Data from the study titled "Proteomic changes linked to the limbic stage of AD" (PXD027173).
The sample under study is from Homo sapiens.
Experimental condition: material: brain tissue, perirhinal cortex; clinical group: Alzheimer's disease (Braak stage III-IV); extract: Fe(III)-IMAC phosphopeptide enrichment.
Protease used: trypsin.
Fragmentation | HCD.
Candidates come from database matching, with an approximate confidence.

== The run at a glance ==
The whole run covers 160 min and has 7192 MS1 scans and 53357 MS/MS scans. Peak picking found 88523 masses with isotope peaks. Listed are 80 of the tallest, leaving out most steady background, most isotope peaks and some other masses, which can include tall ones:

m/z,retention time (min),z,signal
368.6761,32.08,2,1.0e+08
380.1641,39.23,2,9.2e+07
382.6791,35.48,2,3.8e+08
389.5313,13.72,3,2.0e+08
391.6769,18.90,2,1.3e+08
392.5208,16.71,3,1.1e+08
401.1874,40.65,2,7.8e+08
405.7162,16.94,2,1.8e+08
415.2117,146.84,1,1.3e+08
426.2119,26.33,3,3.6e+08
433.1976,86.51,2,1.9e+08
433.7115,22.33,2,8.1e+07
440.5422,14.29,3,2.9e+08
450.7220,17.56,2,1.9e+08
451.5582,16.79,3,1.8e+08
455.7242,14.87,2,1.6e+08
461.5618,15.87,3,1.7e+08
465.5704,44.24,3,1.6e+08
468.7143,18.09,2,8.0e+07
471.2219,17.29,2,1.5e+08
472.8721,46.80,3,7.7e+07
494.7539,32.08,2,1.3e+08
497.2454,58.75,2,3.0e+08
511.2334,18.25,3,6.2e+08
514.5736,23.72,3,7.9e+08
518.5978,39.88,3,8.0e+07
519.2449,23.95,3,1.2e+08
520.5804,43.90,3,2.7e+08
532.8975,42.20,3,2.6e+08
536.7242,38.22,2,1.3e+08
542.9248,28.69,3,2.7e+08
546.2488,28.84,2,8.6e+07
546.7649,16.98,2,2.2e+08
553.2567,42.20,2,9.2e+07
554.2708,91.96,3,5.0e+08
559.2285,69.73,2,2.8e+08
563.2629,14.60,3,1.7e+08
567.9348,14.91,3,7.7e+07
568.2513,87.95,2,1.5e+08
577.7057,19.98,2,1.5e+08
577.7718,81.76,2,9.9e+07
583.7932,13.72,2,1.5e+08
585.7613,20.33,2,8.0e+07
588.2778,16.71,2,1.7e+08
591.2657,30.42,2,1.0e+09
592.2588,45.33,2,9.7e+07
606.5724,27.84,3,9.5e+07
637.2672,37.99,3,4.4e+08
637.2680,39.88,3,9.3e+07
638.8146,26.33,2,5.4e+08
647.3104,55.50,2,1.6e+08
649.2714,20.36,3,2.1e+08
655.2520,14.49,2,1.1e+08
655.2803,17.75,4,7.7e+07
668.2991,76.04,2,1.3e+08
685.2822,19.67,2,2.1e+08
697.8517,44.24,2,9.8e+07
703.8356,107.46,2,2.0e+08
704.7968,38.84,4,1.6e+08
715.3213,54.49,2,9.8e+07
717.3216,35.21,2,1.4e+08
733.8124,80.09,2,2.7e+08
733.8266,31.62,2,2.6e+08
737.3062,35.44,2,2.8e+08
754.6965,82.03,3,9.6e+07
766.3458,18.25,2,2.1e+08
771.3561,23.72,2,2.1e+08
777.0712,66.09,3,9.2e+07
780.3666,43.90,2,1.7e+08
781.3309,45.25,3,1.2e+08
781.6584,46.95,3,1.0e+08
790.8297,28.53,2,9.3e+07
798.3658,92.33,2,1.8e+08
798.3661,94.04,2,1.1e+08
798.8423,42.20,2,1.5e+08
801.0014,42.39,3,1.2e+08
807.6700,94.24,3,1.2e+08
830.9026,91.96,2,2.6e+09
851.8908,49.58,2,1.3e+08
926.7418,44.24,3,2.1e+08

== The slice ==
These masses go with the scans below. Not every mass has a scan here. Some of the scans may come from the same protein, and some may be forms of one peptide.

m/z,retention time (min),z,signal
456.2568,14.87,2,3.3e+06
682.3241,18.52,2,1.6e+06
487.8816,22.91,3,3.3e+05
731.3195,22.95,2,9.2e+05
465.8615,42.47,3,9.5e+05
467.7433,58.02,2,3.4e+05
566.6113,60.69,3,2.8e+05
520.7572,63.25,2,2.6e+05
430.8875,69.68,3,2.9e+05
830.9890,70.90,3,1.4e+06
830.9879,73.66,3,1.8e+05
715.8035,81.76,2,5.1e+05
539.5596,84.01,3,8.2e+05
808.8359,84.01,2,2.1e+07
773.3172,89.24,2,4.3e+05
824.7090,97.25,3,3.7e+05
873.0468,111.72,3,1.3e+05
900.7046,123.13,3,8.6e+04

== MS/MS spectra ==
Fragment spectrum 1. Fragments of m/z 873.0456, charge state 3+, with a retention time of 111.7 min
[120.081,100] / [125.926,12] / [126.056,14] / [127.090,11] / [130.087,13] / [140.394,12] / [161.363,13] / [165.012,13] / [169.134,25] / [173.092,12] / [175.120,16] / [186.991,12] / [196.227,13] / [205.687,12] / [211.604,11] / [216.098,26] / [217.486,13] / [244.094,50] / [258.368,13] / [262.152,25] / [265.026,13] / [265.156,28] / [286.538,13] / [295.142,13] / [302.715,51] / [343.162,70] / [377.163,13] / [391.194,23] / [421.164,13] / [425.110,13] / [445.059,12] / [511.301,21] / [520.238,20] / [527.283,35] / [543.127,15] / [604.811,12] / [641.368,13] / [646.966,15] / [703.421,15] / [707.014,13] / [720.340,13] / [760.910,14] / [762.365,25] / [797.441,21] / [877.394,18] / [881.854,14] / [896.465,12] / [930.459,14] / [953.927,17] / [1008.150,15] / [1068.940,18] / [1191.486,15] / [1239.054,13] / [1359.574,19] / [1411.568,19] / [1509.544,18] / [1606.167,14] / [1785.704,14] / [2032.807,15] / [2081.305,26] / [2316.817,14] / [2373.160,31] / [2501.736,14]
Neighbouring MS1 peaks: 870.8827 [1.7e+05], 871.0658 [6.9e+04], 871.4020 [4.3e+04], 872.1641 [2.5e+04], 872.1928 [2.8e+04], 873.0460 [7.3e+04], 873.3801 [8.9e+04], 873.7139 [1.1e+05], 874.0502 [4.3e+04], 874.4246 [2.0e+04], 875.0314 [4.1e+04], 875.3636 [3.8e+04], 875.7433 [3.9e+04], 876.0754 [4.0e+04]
Match: NEVIAIESGPVGYDS[Phospho]EDELEESR (55%); else NEVIAIESGPVGY[Phospho]DSEDELEESR (15%); else NEVIAIES[Phospho]GPVGYDSEDELEESR (15%)
Same sequence; the site is what is uncertain.
Fragment ions for the leading candidate: 175.12 = y1, 216.10 = a2, 244.09 = b2, 262.15 = y2, 343.16 = b3, 391.19 = y3, 520.24 = y4, 527.28 = b5, 762.37 = y6, 877.39 = y7

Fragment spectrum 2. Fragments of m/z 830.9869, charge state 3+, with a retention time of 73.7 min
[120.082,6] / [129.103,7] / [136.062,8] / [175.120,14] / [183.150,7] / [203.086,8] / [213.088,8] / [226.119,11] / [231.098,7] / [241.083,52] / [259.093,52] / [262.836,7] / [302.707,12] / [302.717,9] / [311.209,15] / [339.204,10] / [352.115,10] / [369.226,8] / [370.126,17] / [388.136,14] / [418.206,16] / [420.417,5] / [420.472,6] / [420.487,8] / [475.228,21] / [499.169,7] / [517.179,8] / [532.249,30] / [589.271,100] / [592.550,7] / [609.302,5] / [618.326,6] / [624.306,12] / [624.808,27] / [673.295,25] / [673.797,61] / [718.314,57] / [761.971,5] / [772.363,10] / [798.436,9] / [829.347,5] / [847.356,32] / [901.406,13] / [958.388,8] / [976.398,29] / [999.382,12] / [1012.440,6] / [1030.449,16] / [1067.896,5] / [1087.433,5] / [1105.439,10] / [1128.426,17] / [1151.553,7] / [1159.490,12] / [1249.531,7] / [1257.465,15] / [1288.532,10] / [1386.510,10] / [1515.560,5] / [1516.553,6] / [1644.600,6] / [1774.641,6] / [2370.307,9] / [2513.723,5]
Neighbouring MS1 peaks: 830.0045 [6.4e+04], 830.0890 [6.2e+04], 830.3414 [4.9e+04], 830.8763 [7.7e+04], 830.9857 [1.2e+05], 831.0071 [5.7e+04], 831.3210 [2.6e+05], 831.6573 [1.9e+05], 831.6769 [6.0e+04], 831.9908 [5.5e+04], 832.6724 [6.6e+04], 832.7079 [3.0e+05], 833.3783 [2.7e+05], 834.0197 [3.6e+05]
Match: AGPLGGS[Phospho]SYEEEEEEEEGGGGGER (50%); else AGPLGGSS[Phospho]YEEEEEEEEGGGGGER (50%)
Same sequence; the site is what is uncertain.
Fragment ions for the leading candidate: 175.12 = y1, 226.12 = b3, 231.10 = internal-EE-CO, 241.08 = internal-EE-H2O, 259.09 = internal-EE, 311.21 = a4, 339.20 = b4, 370.13 = internal-EEE-H2O, 388.14 = internal-EEE, 418.21 = y4, 475.23 = y5, 517.18 = internal-EEEE, 532.25 = y6, 589.27 = y7, 609.30 = b8-H3PO4, 718.31 = y8, 772.36 = b9-H3PO4, 829.35 = y9-H2O, 847.36 = y9, 901.41 = b10-H3PO4, 958.39 = y10-H2O, 976.40 = y10, 999.38 = b10, 1030.45 = b11-H3PO4, 1087.43 = y11-H2O, 1105.44 = y11, 1128.43 = b11, 1159.49 = b12-H3PO4, 1257.47 = b12, 1288.53 = b13-H3PO4, 1386.51 = b13, 1515.56 = b14, 1516.55 = b14 isotope, 1644.60 = b15

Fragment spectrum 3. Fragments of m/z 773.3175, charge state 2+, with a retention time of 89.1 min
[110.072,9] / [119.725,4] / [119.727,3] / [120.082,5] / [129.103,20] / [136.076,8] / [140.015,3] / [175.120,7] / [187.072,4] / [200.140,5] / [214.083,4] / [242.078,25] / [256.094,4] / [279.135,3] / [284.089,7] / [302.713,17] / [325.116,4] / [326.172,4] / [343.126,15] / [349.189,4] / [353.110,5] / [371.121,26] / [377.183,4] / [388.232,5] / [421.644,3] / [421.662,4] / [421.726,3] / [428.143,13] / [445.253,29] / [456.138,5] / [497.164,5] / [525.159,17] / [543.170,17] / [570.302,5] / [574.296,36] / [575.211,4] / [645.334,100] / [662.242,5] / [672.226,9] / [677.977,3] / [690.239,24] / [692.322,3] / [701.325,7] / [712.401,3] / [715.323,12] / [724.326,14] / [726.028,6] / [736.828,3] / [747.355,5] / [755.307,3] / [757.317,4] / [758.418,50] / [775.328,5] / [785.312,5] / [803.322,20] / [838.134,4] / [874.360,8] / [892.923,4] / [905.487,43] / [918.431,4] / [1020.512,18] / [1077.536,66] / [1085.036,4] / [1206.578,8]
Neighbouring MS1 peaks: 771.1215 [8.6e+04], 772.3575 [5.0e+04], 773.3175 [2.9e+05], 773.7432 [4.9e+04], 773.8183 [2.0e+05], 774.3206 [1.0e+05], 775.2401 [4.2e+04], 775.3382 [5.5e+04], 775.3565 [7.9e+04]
Match: DS[Phospho]GEGDFLAEGGGVR (99%)
Fragment ions: 120.08 = immonium F, 175.12 = y1, 187.07 = internal-GE, 242.08 = b3-H3PO4, 371.12 = b4-H3PO4, 388.23 = y4, 428.14 = b5-H3PO4, 445.25 = y5, 543.17 = b6-H3PO4, 574.30 = y6, 645.33 = y7, 690.24 = b7-H3PO4, 724.33 = prec-H3PO4(2+), 758.42 = y8, 803.32 = b8-H3PO4, 874.36 = b9-H3PO4, 905.49 = y9, 1020.51 = y10, 1077.54 = y11, 1206.58 = y12

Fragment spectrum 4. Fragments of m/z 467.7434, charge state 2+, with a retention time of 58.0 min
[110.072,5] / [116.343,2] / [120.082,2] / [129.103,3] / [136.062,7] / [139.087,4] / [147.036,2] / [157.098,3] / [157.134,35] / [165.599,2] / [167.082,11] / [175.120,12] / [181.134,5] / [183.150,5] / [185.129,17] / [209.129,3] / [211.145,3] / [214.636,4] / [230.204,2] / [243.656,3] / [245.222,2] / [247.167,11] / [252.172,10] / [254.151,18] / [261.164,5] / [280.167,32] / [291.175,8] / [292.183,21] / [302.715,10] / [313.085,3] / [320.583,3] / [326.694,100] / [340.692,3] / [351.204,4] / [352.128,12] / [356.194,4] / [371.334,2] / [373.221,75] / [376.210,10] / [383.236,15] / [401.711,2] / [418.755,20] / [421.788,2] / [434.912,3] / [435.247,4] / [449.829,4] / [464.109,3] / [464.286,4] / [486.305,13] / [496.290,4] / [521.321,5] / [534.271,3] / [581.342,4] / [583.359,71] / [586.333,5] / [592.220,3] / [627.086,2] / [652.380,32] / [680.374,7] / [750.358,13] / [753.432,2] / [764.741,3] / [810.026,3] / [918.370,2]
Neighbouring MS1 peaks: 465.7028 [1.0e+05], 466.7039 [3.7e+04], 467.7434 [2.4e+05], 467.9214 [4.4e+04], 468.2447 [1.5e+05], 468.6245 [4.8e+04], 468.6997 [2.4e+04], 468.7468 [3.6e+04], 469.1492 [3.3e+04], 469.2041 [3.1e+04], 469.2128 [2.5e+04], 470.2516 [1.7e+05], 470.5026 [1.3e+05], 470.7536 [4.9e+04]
Match: ALS[Phospho]PLPTR (99%)
Fragment ions: 157.13 = a2, 175.12 = y1, 183.15 = internal-PL-CO, 185.13 = b2, 211.15 = internal-PL, 243.66 = y4(2+), 254.15 = b3-H3PO4, 292.18 = y5(2+), 326.69 = y6-H3PO4(2+), 351.20 = b4-H3PO4, 352.13 = b3, 356.19 = y3-NH3, 373.22 = y3, 383.24 = y7-H3PO4(2+), 418.76 = prec-H3PO4(2+), 464.29 = b5-H3PO4, 486.31 = y4, 583.36 = y5, 652.38 = y6-H3PO4, 750.36 = y6

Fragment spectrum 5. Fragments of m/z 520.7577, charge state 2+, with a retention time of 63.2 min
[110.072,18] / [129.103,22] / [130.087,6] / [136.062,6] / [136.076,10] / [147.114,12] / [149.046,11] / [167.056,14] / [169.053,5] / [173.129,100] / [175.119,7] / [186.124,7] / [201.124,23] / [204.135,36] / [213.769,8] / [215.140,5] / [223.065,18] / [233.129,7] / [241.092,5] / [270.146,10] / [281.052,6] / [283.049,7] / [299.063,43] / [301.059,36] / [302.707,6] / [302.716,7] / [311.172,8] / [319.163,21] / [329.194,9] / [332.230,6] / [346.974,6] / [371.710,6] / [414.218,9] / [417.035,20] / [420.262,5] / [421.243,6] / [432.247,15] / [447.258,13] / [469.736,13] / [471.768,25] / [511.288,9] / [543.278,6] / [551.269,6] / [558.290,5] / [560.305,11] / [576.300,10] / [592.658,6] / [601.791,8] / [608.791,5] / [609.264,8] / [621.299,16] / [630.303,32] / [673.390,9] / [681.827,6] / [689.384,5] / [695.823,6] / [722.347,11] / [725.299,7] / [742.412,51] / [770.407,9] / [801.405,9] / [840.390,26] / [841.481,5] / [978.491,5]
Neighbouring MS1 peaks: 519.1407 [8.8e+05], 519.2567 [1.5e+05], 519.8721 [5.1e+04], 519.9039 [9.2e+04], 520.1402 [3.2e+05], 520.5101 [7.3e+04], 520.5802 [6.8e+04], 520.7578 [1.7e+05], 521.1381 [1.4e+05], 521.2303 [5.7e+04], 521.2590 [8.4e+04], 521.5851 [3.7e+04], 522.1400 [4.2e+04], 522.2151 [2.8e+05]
Match: TVS[Phospho]LQIDGK (99%)
Fragment ions: 129.10 = y1-H2O, 130.09 = y1-NH3, 147.11 = y1, 173.13 = a2, 186.12 = y2-H2O, 201.12 = b2, 204.14 = y2, 270.15 = b3-H3PO4, 319.16 = y3, 371.71 = y7-H3PO4(2+), 421.24 = y8-H3PO4(2+), 432.25 = y4, 471.77 = prec-H3PO4(2+), 511.29 = b5-H3PO4, 543.28 = y5-NH3, 560.31 = y5, 609.26 = b5, 673.39 = y6, 722.35 = b6, 742.41 = y7-H3PO4, 840.39 = y7, 841.48 = y8-H3PO4

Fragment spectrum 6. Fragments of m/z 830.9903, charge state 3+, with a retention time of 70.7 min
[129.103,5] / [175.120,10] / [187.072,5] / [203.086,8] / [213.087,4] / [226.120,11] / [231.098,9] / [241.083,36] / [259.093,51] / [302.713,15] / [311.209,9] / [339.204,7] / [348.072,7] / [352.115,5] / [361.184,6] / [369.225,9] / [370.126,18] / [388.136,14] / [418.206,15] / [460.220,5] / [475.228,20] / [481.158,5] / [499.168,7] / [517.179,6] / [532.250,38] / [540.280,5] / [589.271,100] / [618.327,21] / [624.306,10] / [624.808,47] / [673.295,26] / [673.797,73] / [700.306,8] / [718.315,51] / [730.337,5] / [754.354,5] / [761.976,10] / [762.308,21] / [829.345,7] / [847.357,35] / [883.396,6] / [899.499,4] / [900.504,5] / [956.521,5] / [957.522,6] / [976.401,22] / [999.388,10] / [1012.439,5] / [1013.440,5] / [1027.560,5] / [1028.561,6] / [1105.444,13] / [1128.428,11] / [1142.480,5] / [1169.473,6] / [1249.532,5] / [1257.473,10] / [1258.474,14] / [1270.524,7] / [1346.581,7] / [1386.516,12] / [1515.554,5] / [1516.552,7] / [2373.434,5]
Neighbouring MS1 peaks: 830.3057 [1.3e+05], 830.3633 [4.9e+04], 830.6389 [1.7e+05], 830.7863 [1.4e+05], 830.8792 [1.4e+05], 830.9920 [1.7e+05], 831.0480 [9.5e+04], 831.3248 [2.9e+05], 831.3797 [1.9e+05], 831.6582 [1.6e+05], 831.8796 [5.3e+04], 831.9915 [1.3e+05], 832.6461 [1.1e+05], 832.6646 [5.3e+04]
Match: AGPLGGSSY[Phospho]EEEEEEEEGGGGGER (70%); else AGPLGGSS[Phospho]YEEEEEEEEGGGGGER (25%)
Same sequence; the site is what is uncertain.
Fragment ions for the leading candidate: 175.12 = y1, 187.07 = internal-EG, 226.12 = b3, 231.10 = internal-EE-CO, 241.08 = internal-EE-H2O, 259.09 = internal-EE, 311.21 = a4, 339.20 = b4, 361.18 = y3, 370.13 = internal-EEE-H2O, 388.14 = internal-EEE, 418.21 = y4, 475.23 = y5, 517.18 = internal-EEEE, 532.25 = y6, 540.28 = b7, 589.27 = y7, 700.31 = y8-H2O, 718.32 = y8, 829.35 = y9-H2O, 847.36 = y9, 976.40 = y10, 999.39 = b10, 1105.44 = y11, 1128.43 = b11, 1257.47 = b12, 1258.47 = b12 isotope, 1386.52 = b13, 1515.55 = b14, 1516.55 = b14 isotope

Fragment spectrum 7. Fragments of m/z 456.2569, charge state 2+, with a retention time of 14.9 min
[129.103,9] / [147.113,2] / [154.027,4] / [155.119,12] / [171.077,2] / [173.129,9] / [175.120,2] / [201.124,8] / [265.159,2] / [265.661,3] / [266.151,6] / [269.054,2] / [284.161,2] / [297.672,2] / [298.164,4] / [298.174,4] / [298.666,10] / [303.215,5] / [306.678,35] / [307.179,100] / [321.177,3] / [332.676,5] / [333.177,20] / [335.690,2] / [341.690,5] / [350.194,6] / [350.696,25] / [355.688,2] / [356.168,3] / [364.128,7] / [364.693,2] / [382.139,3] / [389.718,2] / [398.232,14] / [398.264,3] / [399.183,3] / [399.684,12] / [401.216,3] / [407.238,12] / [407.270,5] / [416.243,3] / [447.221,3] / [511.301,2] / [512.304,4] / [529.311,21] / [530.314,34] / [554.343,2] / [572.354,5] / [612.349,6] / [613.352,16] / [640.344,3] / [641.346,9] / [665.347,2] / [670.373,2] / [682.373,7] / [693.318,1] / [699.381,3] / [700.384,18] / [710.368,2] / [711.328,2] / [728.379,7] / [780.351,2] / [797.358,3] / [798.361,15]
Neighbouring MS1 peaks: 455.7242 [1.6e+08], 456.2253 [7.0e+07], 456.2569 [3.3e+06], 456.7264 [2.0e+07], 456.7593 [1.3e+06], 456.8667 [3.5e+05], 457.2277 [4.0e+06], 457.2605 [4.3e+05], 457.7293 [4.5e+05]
Match: EPRKEPR (90%)
Fragment ions: 175.12 = y1, 265.16 = y4(2+), 401.22 = y3, 511.30 = b4, 529.31 = y4, 612.35 = a5, 640.34 = b5

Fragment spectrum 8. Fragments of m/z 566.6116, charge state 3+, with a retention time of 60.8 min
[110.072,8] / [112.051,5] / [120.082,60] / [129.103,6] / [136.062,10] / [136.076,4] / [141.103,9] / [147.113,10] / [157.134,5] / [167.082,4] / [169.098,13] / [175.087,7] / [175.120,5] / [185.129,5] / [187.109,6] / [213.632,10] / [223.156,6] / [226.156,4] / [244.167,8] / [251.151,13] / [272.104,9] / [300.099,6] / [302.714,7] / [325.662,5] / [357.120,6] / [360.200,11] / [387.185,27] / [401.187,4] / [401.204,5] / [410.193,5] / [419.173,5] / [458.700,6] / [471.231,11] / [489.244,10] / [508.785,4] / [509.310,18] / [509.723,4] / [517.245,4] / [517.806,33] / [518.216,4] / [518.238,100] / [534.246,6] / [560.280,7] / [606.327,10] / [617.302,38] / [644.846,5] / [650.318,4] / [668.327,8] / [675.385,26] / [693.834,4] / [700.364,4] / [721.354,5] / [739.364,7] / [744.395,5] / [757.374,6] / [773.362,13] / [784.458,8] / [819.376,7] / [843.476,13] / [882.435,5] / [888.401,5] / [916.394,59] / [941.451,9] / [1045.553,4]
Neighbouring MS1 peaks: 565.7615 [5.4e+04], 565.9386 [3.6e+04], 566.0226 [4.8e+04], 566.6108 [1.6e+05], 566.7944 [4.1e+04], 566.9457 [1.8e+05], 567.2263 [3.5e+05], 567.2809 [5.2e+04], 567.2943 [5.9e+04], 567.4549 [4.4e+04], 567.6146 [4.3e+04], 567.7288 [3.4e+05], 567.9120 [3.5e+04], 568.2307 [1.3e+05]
Match: IGTEPSTAPAPS[Phospho]PPAPK (90%)
Fragment ions: 129.10 = y1-H2O, 147.11 = y1, 226.16 = y2-H2O, 244.17 = y2, 387.19 = y7(2+), 401.20 = b4, 471.23 = y9(2+), 509.31 = y5, 668.33 = b7-H2O, 675.39 = y7-H3PO4, 739.36 = b8-H2O, 757.37 = b8, 773.36 = y7, 843.48 = y9-H3PO4, 941.45 = y9

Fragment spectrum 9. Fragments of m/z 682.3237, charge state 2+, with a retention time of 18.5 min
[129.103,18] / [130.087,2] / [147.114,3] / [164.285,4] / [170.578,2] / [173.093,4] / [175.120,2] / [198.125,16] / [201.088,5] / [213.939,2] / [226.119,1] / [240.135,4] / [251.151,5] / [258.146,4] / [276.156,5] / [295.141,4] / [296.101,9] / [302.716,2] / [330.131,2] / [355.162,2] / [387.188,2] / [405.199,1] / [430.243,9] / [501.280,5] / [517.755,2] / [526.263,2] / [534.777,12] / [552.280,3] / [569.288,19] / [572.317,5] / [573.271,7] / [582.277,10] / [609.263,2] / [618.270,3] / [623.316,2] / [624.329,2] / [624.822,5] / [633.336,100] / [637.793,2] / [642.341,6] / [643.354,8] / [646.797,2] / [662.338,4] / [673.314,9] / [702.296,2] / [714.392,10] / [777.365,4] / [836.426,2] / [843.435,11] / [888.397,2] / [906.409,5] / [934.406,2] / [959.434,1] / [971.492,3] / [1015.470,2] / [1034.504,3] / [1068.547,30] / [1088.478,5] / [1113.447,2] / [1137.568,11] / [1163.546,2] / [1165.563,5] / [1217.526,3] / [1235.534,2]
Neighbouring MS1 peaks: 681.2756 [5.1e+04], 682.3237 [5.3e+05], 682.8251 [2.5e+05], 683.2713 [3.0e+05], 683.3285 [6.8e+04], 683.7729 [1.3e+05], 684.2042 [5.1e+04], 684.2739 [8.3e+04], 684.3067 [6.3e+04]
Match: KS[Phospho]PQEAAAAPGTR (99%)
Fragment ions: 173.09 = internal-EA-CO, 175.12 = y1, 198.13 = b2-H3PO4, 201.09 = internal-EA, 226.12 = internal-PQ, 240.14 = internal-AAP, 296.10 = b2, 355.16 = internal-PQE, 430.24 = y4, 501.28 = y5, 526.26 = y11-NH3(2+), 534.78 = y11(2+), 552.28 = b5-H3PO4, 569.29 = y12-H3PO4(2+), 572.32 = y6, 623.32 = b6-H3PO4, 633.34 = prec-H3PO4(2+), 643.35 = y7, 673.31 = prec-H2O(2+), 714.39 = y8, 836.43 = b9-H3PO4, 843.44 = y9, 906.41 = a9, 934.41 = b9, 971.49 = y10, 1068.55 = y11, 1088.48 = b11, 1137.57 = y12-H3PO4, 1217.53 = y12-H2O

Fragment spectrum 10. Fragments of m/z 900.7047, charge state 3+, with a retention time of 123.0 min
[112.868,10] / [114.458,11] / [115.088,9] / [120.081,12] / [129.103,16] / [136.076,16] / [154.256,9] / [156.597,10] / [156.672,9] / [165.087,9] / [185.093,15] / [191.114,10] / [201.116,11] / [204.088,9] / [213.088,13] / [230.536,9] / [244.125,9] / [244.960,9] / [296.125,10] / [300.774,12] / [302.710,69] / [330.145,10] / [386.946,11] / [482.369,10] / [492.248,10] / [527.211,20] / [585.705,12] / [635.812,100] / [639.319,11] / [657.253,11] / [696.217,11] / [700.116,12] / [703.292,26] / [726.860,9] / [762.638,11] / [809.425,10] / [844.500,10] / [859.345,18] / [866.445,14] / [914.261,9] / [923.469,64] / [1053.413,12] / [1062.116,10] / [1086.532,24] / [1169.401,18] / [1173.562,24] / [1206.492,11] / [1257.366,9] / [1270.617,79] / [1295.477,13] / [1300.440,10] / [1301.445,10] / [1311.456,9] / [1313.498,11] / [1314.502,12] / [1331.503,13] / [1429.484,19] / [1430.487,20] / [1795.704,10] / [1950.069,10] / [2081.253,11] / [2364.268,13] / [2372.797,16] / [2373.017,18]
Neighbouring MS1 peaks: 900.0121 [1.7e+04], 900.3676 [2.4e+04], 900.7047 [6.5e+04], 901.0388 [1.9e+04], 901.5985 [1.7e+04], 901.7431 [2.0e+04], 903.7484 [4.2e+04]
Match: DS[Phospho]EN[Deamidated]KGASSPDMEPSYGGGLFDMVK at M+1 (90%)
Fragment ions: 120.08 = immonium F, 129.10 = y1-H2O, 136.08 = immonium Y, 185.09 = internal-SP, 213.09 = internal-PD, 492.25 = y4, 635.81 = y12(2+), 639.32 = y5, 657.25 = internal-PDMEPS, 809.43 = y7, 859.35 = b9-H3PO4, 866.45 = y8, 923.47 = y9, 1086.53 = y10, 1169.40 = b11, 1173.56 = y11, 1270.62 = y12, 1300.44 = b12, 1301.45 = b12 isotope, 1331.50 = b13-H3PO4, 1429.48 = b13, 1430.49 = b13 isotope

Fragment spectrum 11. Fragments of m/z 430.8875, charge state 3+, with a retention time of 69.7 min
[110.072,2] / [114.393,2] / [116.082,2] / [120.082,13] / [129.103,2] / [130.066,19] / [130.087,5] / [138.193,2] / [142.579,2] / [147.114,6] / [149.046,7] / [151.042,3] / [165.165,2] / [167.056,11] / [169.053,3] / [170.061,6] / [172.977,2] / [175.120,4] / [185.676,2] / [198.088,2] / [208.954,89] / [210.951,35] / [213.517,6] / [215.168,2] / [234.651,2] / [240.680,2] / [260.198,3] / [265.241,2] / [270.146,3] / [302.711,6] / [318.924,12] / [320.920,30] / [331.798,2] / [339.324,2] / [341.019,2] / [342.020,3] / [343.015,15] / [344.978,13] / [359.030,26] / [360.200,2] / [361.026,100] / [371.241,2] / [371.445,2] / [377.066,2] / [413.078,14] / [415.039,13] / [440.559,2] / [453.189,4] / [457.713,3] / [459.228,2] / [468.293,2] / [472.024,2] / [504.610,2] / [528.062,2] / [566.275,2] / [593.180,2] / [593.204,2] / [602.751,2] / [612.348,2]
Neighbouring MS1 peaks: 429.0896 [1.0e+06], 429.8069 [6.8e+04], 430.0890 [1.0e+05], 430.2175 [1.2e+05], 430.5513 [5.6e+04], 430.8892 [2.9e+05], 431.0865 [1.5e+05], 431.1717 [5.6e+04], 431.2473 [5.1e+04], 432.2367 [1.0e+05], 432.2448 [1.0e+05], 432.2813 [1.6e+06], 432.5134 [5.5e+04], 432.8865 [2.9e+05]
Match: STS[Phospho]PIIGSPPVR (55%); else S[Phospho]TSPIIGSPPVR (15%); else ST[Phospho]SPIIGSPPVR (10%); else STSPIIGS[Phospho]PPVR (5%)
Same sequence; the site is what is uncertain.
Fragment ions for the leading candidate: 175.12 = y1, 234.65 = y4(2+), 371.24 = y3, 468.29 = y4, 612.35 = y6

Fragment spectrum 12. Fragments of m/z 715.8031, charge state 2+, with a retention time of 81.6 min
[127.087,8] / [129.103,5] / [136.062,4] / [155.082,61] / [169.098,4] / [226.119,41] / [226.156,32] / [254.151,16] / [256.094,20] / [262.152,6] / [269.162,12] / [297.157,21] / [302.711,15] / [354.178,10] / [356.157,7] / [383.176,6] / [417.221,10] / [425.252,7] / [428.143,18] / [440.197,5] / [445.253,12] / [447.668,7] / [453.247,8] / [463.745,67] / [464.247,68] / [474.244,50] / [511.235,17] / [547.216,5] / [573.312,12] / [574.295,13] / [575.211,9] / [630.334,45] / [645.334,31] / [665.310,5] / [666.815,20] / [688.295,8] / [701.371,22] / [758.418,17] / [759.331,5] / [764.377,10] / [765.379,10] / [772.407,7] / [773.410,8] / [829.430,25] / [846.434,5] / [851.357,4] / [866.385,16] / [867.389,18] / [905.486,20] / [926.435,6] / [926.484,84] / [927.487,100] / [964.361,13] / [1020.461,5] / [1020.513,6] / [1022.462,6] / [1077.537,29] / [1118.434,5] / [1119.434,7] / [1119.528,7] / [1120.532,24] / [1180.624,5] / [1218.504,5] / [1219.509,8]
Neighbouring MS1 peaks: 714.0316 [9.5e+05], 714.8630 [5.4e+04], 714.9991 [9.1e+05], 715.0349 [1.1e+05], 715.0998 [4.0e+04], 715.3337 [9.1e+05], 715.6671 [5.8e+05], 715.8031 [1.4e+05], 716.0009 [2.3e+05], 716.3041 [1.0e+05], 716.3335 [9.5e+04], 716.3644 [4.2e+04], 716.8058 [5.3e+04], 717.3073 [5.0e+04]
Compared with scan 3, this peptide measures about 115.03 Da lighter. Recurring here: scan 3's y5, y6, y7, y8, y9, y10 and y11.
Match: S[Phospho]GEGDFLAEGGGVR (99%)
Fragment ions: 256.09 = b3-H3PO4, 428.14 = b5-H3PO4, 445.25 = y5, 453.25 = y9(2+), 574.30 = y6, 575.21 = b6-H3PO4, 645.33 = y7, 666.82 = prec-H3PO4(2+), 688.30 = b7-H3PO4, 758.42 = y8, 759.33 = b8-H3PO4, 905.49 = y9, 1020.51 = y10, 1077.54 = y11

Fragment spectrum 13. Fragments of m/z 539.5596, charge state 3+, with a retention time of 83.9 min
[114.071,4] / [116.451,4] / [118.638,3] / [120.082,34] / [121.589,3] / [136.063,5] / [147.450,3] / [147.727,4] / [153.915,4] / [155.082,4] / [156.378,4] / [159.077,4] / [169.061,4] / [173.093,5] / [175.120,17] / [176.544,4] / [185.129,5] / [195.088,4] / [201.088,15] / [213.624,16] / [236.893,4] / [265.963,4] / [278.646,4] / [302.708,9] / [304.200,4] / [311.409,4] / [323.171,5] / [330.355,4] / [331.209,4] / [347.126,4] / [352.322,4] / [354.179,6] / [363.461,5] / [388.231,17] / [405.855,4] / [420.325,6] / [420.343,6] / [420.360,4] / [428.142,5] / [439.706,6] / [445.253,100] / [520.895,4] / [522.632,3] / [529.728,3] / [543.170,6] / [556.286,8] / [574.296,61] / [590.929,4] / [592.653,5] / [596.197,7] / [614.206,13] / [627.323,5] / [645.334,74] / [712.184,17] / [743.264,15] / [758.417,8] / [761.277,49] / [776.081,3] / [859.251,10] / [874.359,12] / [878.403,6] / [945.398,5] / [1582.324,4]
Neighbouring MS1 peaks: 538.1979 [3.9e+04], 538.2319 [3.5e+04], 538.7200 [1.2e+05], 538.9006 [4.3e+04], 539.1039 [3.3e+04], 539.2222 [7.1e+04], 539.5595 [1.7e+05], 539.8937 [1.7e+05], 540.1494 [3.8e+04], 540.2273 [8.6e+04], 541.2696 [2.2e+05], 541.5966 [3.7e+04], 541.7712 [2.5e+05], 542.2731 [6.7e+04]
Relative to scan 3, the neutral mass is about 71.04 Da heavier. Recurring here: scan 3's y1, y4, y5, y6, y7 and y8.
Match: ADS[Phospho]GEGDFLAEGGGVR (99%)
Fragment ions: 120.08 = immonium F, 159.08 = a2, 169.06 = b2-H2O, 173.09 = internal-AE-CO, 175.12 = y1, 185.13 = internal-LA, 201.09 = internal-AE, 278.65 = y6-H2O(2+), 323.17 = y7(2+), 331.21 = y3, 388.23 = y4, 445.25 = y5, 556.29 = y6-H2O, 574.30 = y6, 614.21 = b7-H3PO4, 627.32 = y7-H2O, 645.33 = y7, 712.18 = b7, 758.42 = y8, 761.28 = b8-H3PO4, 859.25 = b8, 874.36 = b9-H3PO4, 945.40 = b10-H3PO4

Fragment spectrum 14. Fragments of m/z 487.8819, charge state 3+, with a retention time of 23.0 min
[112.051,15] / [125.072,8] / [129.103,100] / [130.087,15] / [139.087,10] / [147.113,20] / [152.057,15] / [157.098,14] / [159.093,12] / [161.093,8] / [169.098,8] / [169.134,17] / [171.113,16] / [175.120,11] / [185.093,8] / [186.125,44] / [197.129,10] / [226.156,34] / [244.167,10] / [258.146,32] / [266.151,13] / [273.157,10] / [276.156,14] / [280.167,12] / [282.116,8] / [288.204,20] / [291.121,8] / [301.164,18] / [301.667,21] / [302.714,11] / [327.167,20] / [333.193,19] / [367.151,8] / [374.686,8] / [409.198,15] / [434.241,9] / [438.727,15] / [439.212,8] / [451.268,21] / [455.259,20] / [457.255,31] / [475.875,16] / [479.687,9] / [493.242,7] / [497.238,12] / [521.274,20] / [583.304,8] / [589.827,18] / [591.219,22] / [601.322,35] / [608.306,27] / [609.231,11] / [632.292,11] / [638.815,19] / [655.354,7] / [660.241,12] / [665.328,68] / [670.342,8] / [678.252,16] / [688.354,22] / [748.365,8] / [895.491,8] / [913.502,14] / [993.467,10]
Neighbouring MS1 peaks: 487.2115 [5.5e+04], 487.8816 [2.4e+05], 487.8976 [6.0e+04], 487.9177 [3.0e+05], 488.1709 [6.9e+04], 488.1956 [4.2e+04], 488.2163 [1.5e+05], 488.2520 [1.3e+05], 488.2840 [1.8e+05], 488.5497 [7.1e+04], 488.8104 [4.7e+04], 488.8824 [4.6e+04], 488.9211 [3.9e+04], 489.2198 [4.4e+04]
Match: KES[Phospho]PSSTGSSTWK (98%)
Fragment ions: 129.10 = y1-H2O, 130.09 = y1-NH3, 147.11 = y1, 159.09 = immonium W, 258.15 = b2, 327.17 = b3-H3PO4, 333.19 = y2, 374.69 = y7-H2O(2+), 434.24 = y3, 521.27 = y4, 591.22 = b5-H2O, 608.31 = y5, 609.23 = b5, 665.33 = y6, 678.25 = b6-H2O, 748.37 = y7-H2O

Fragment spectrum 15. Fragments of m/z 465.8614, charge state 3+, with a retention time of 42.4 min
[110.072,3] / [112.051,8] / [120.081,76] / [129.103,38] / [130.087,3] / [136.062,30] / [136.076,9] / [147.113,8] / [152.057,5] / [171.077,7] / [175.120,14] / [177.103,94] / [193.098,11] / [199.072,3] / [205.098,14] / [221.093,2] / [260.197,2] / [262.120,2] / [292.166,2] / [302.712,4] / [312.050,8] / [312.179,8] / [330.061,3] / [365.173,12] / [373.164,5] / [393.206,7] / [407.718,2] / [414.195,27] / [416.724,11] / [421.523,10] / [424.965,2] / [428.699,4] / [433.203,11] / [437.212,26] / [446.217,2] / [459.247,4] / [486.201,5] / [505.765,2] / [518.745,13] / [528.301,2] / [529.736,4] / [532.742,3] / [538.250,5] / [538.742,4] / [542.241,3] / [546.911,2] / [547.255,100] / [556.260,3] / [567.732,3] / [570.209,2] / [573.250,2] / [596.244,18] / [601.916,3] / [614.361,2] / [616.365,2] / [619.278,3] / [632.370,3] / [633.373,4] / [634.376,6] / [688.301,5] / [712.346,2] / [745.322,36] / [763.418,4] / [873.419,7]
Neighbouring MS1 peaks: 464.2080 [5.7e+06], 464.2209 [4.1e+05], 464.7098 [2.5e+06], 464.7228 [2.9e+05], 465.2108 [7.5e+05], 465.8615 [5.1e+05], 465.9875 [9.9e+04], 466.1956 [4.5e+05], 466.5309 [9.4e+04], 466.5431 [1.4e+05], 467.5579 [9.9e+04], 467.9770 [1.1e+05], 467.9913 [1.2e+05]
Match: GFGYKGS[Phospho]C[Carbamidomethyl]FHR (99%)
Fragment ions: 110.07 = immonium H, 120.08 = immonium F, 136.08 = immonium Y, 175.12 = y1, 177.10 = a2, 193.10 = internal-GY-CO, 205.10 = b2, 221.09 = internal-GY, 262.12 = b3, 292.17 = internal-YK, 312.18 = y2, 373.16 = y6-H3PO4(2+), 433.20 = prec-H3PO4(3+), 437.21 = y7-H3PO4(2+), 459.25 = y3, 486.20 = y7(2+), 518.75 = y8-H3PO4(2+), 547.26 = y9-H3PO4(2+), 567.73 = y8(2+), 596.24 = y9(2+), 619.28 = y4, 688.30 = y5-H3PO4, 745.32 = y6-H3PO4, 873.42 = y7-H3PO4

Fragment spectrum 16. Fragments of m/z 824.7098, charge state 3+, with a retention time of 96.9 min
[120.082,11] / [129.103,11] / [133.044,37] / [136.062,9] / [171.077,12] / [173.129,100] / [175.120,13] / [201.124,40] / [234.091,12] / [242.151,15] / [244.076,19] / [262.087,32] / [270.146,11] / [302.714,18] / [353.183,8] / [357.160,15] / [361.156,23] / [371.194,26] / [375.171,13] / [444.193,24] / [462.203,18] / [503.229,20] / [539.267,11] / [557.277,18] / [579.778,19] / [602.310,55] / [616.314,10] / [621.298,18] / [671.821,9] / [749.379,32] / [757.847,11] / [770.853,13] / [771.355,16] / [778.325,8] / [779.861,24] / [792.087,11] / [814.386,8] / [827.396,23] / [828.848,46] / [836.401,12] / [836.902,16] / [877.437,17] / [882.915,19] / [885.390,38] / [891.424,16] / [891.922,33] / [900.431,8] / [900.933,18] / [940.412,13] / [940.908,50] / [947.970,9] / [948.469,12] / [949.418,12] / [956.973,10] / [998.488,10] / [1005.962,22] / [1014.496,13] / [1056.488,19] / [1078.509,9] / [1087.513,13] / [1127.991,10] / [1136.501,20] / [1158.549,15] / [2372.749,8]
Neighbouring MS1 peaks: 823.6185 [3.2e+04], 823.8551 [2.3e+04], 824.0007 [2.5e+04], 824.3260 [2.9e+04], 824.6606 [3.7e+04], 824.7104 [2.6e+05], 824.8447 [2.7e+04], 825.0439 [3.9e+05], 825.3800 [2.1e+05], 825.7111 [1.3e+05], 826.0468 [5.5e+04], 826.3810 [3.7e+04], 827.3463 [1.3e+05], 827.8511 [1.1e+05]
Match: SIC[Carbamidomethyl]TLQITDTT[Phospho]GSHQFPAMQR (90%); else SIC[Carbamidomethyl]TLQITDT[Phospho]TGSHQFPAMQR (5%)
Same sequence; the site is what is uncertain.
Fragment ions for the leading candidate: 120.08 = immonium F, 133.04 = immonium C(cam), 173.13 = a2, 175.12 = y1, 201.12 = b2, 234.09 = internal-C[Carbamidomethyl]T-CO, 242.15 = internal-LQ, 244.08 = internal-C[Carbamidomethyl]T-H2O, 262.09 = internal-C[Carbamidomethyl]T, 357.16 = internal-IC[Carbamidomethyl]T-H2O, 361.16 = b3, 375.17 = internal-IC[Carbamidomethyl]T, 444.19 = b4-H2O, 462.20 = b4, 503.23 = internal-C[Carbamidomethyl]TLQ, 557.28 = b5-H2O, 579.78 = y10(2+), 602.31 = y5, 621.30 = y11-H3PO4(2+), 671.82 = y12-H3PO4(2+), 749.38 = y6, 778.33 = y13(2+), 779.86 = y14-H3PO4(2+), 828.85 = y14(2+), 836.40 = y15-H3PO4(2+), 836.90 = y15-H3PO4(2+) isotope, 877.44 = y7, 885.39 = y15(2+), 900.43 = y16-H3PO4(2+), 900.93 = y16-H3PO4(2+) isotope, 940.41 = y16-H2O(2+), 940.91 = y16-NH3(2+), 949.42 = y16(2+), 956.97 = y17-H3PO4(2+), 1005.96 = y17(2+), 1014.50 = y8, 1056.49 = y18(2+), 1087.51 = y19-H3PO4(2+), 1127.99 = y19-NH3(2+), 1136.50 = y19(2+), 1158.55 = y10

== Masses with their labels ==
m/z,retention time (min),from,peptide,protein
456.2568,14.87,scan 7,EPRKEPR,CRACDL
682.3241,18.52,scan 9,KS[Phospho]PQEAAAAPGTR,CRACDL
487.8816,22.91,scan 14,KES[Phospho]PSSTGSSTWK,CRACDL
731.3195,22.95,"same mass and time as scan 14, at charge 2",KES[Phospho]PSSTGSSTWK,CRACDL
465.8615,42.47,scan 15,GFGYKGS[Phospho]C[Carbamidomethyl]FHR,PPIA
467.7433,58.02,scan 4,ALS[Phospho]PLPTR,PHLDB1
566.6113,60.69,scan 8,IGTEPSTAPAPS[Phospho]PPAPK,CRACDL
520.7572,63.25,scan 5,TVS[Phospho]LQIDGK,DIRAS2
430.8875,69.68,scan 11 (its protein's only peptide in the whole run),STS[Phospho]PIIGSPPVR (site uncertain),PATL1 (rests on one peptide)
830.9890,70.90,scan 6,AGPLGGSSY[Phospho]EEEEEEEEGGGGGER (site uncertain),NECTIN1
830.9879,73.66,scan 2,AGPLGGS[Phospho]SYEEEEEEEEGGGGGER (site uncertain),NECTIN1
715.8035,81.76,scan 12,S[Phospho]GEGDFLAEGGGVR,FGA
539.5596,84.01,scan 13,ADS[Phospho]GEGDFLAEGGGVR,FGA
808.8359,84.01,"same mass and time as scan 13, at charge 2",ADS[Phospho]GEGDFLAEGGGVR,FGA
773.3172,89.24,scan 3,DS[Phospho]GEGDFLAEGGGVR,FGA
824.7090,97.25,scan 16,SIC[Carbamidomethyl]TLQITDTT[Phospho]GSHQFPAMQR (site uncertain),DIRAS2
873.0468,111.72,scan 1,NEVIAIESGPVGYDS[Phospho]EDELEESR (site uncertain),CRACDL
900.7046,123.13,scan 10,DS[Phospho]EN[Deamidated]KGASSPDMEPSYGGGLFDMVK at M+1,DNAJC6

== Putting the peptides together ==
- Scans 1, 7, 8, 9 and 14: 5 peptides of CRACD-like protein (CRACDL, Q6NV74). These scans cover residues 43-55, 61-83, 479-495, 652-664 and 788-794 of its 962 residues.
- Scans 3, 12 and 13: 3 peptides of Fibrinogen alpha chain (FGA, P02671). These scans cover residues 20-35 of its 866 residues.
- Scans 5 and 16: 2 peptides of GTP-binding protein Di-Ras2 (DIRAS2, Q96HU8). These scans cover residues 53-73 and 173-181 of its 199 residues.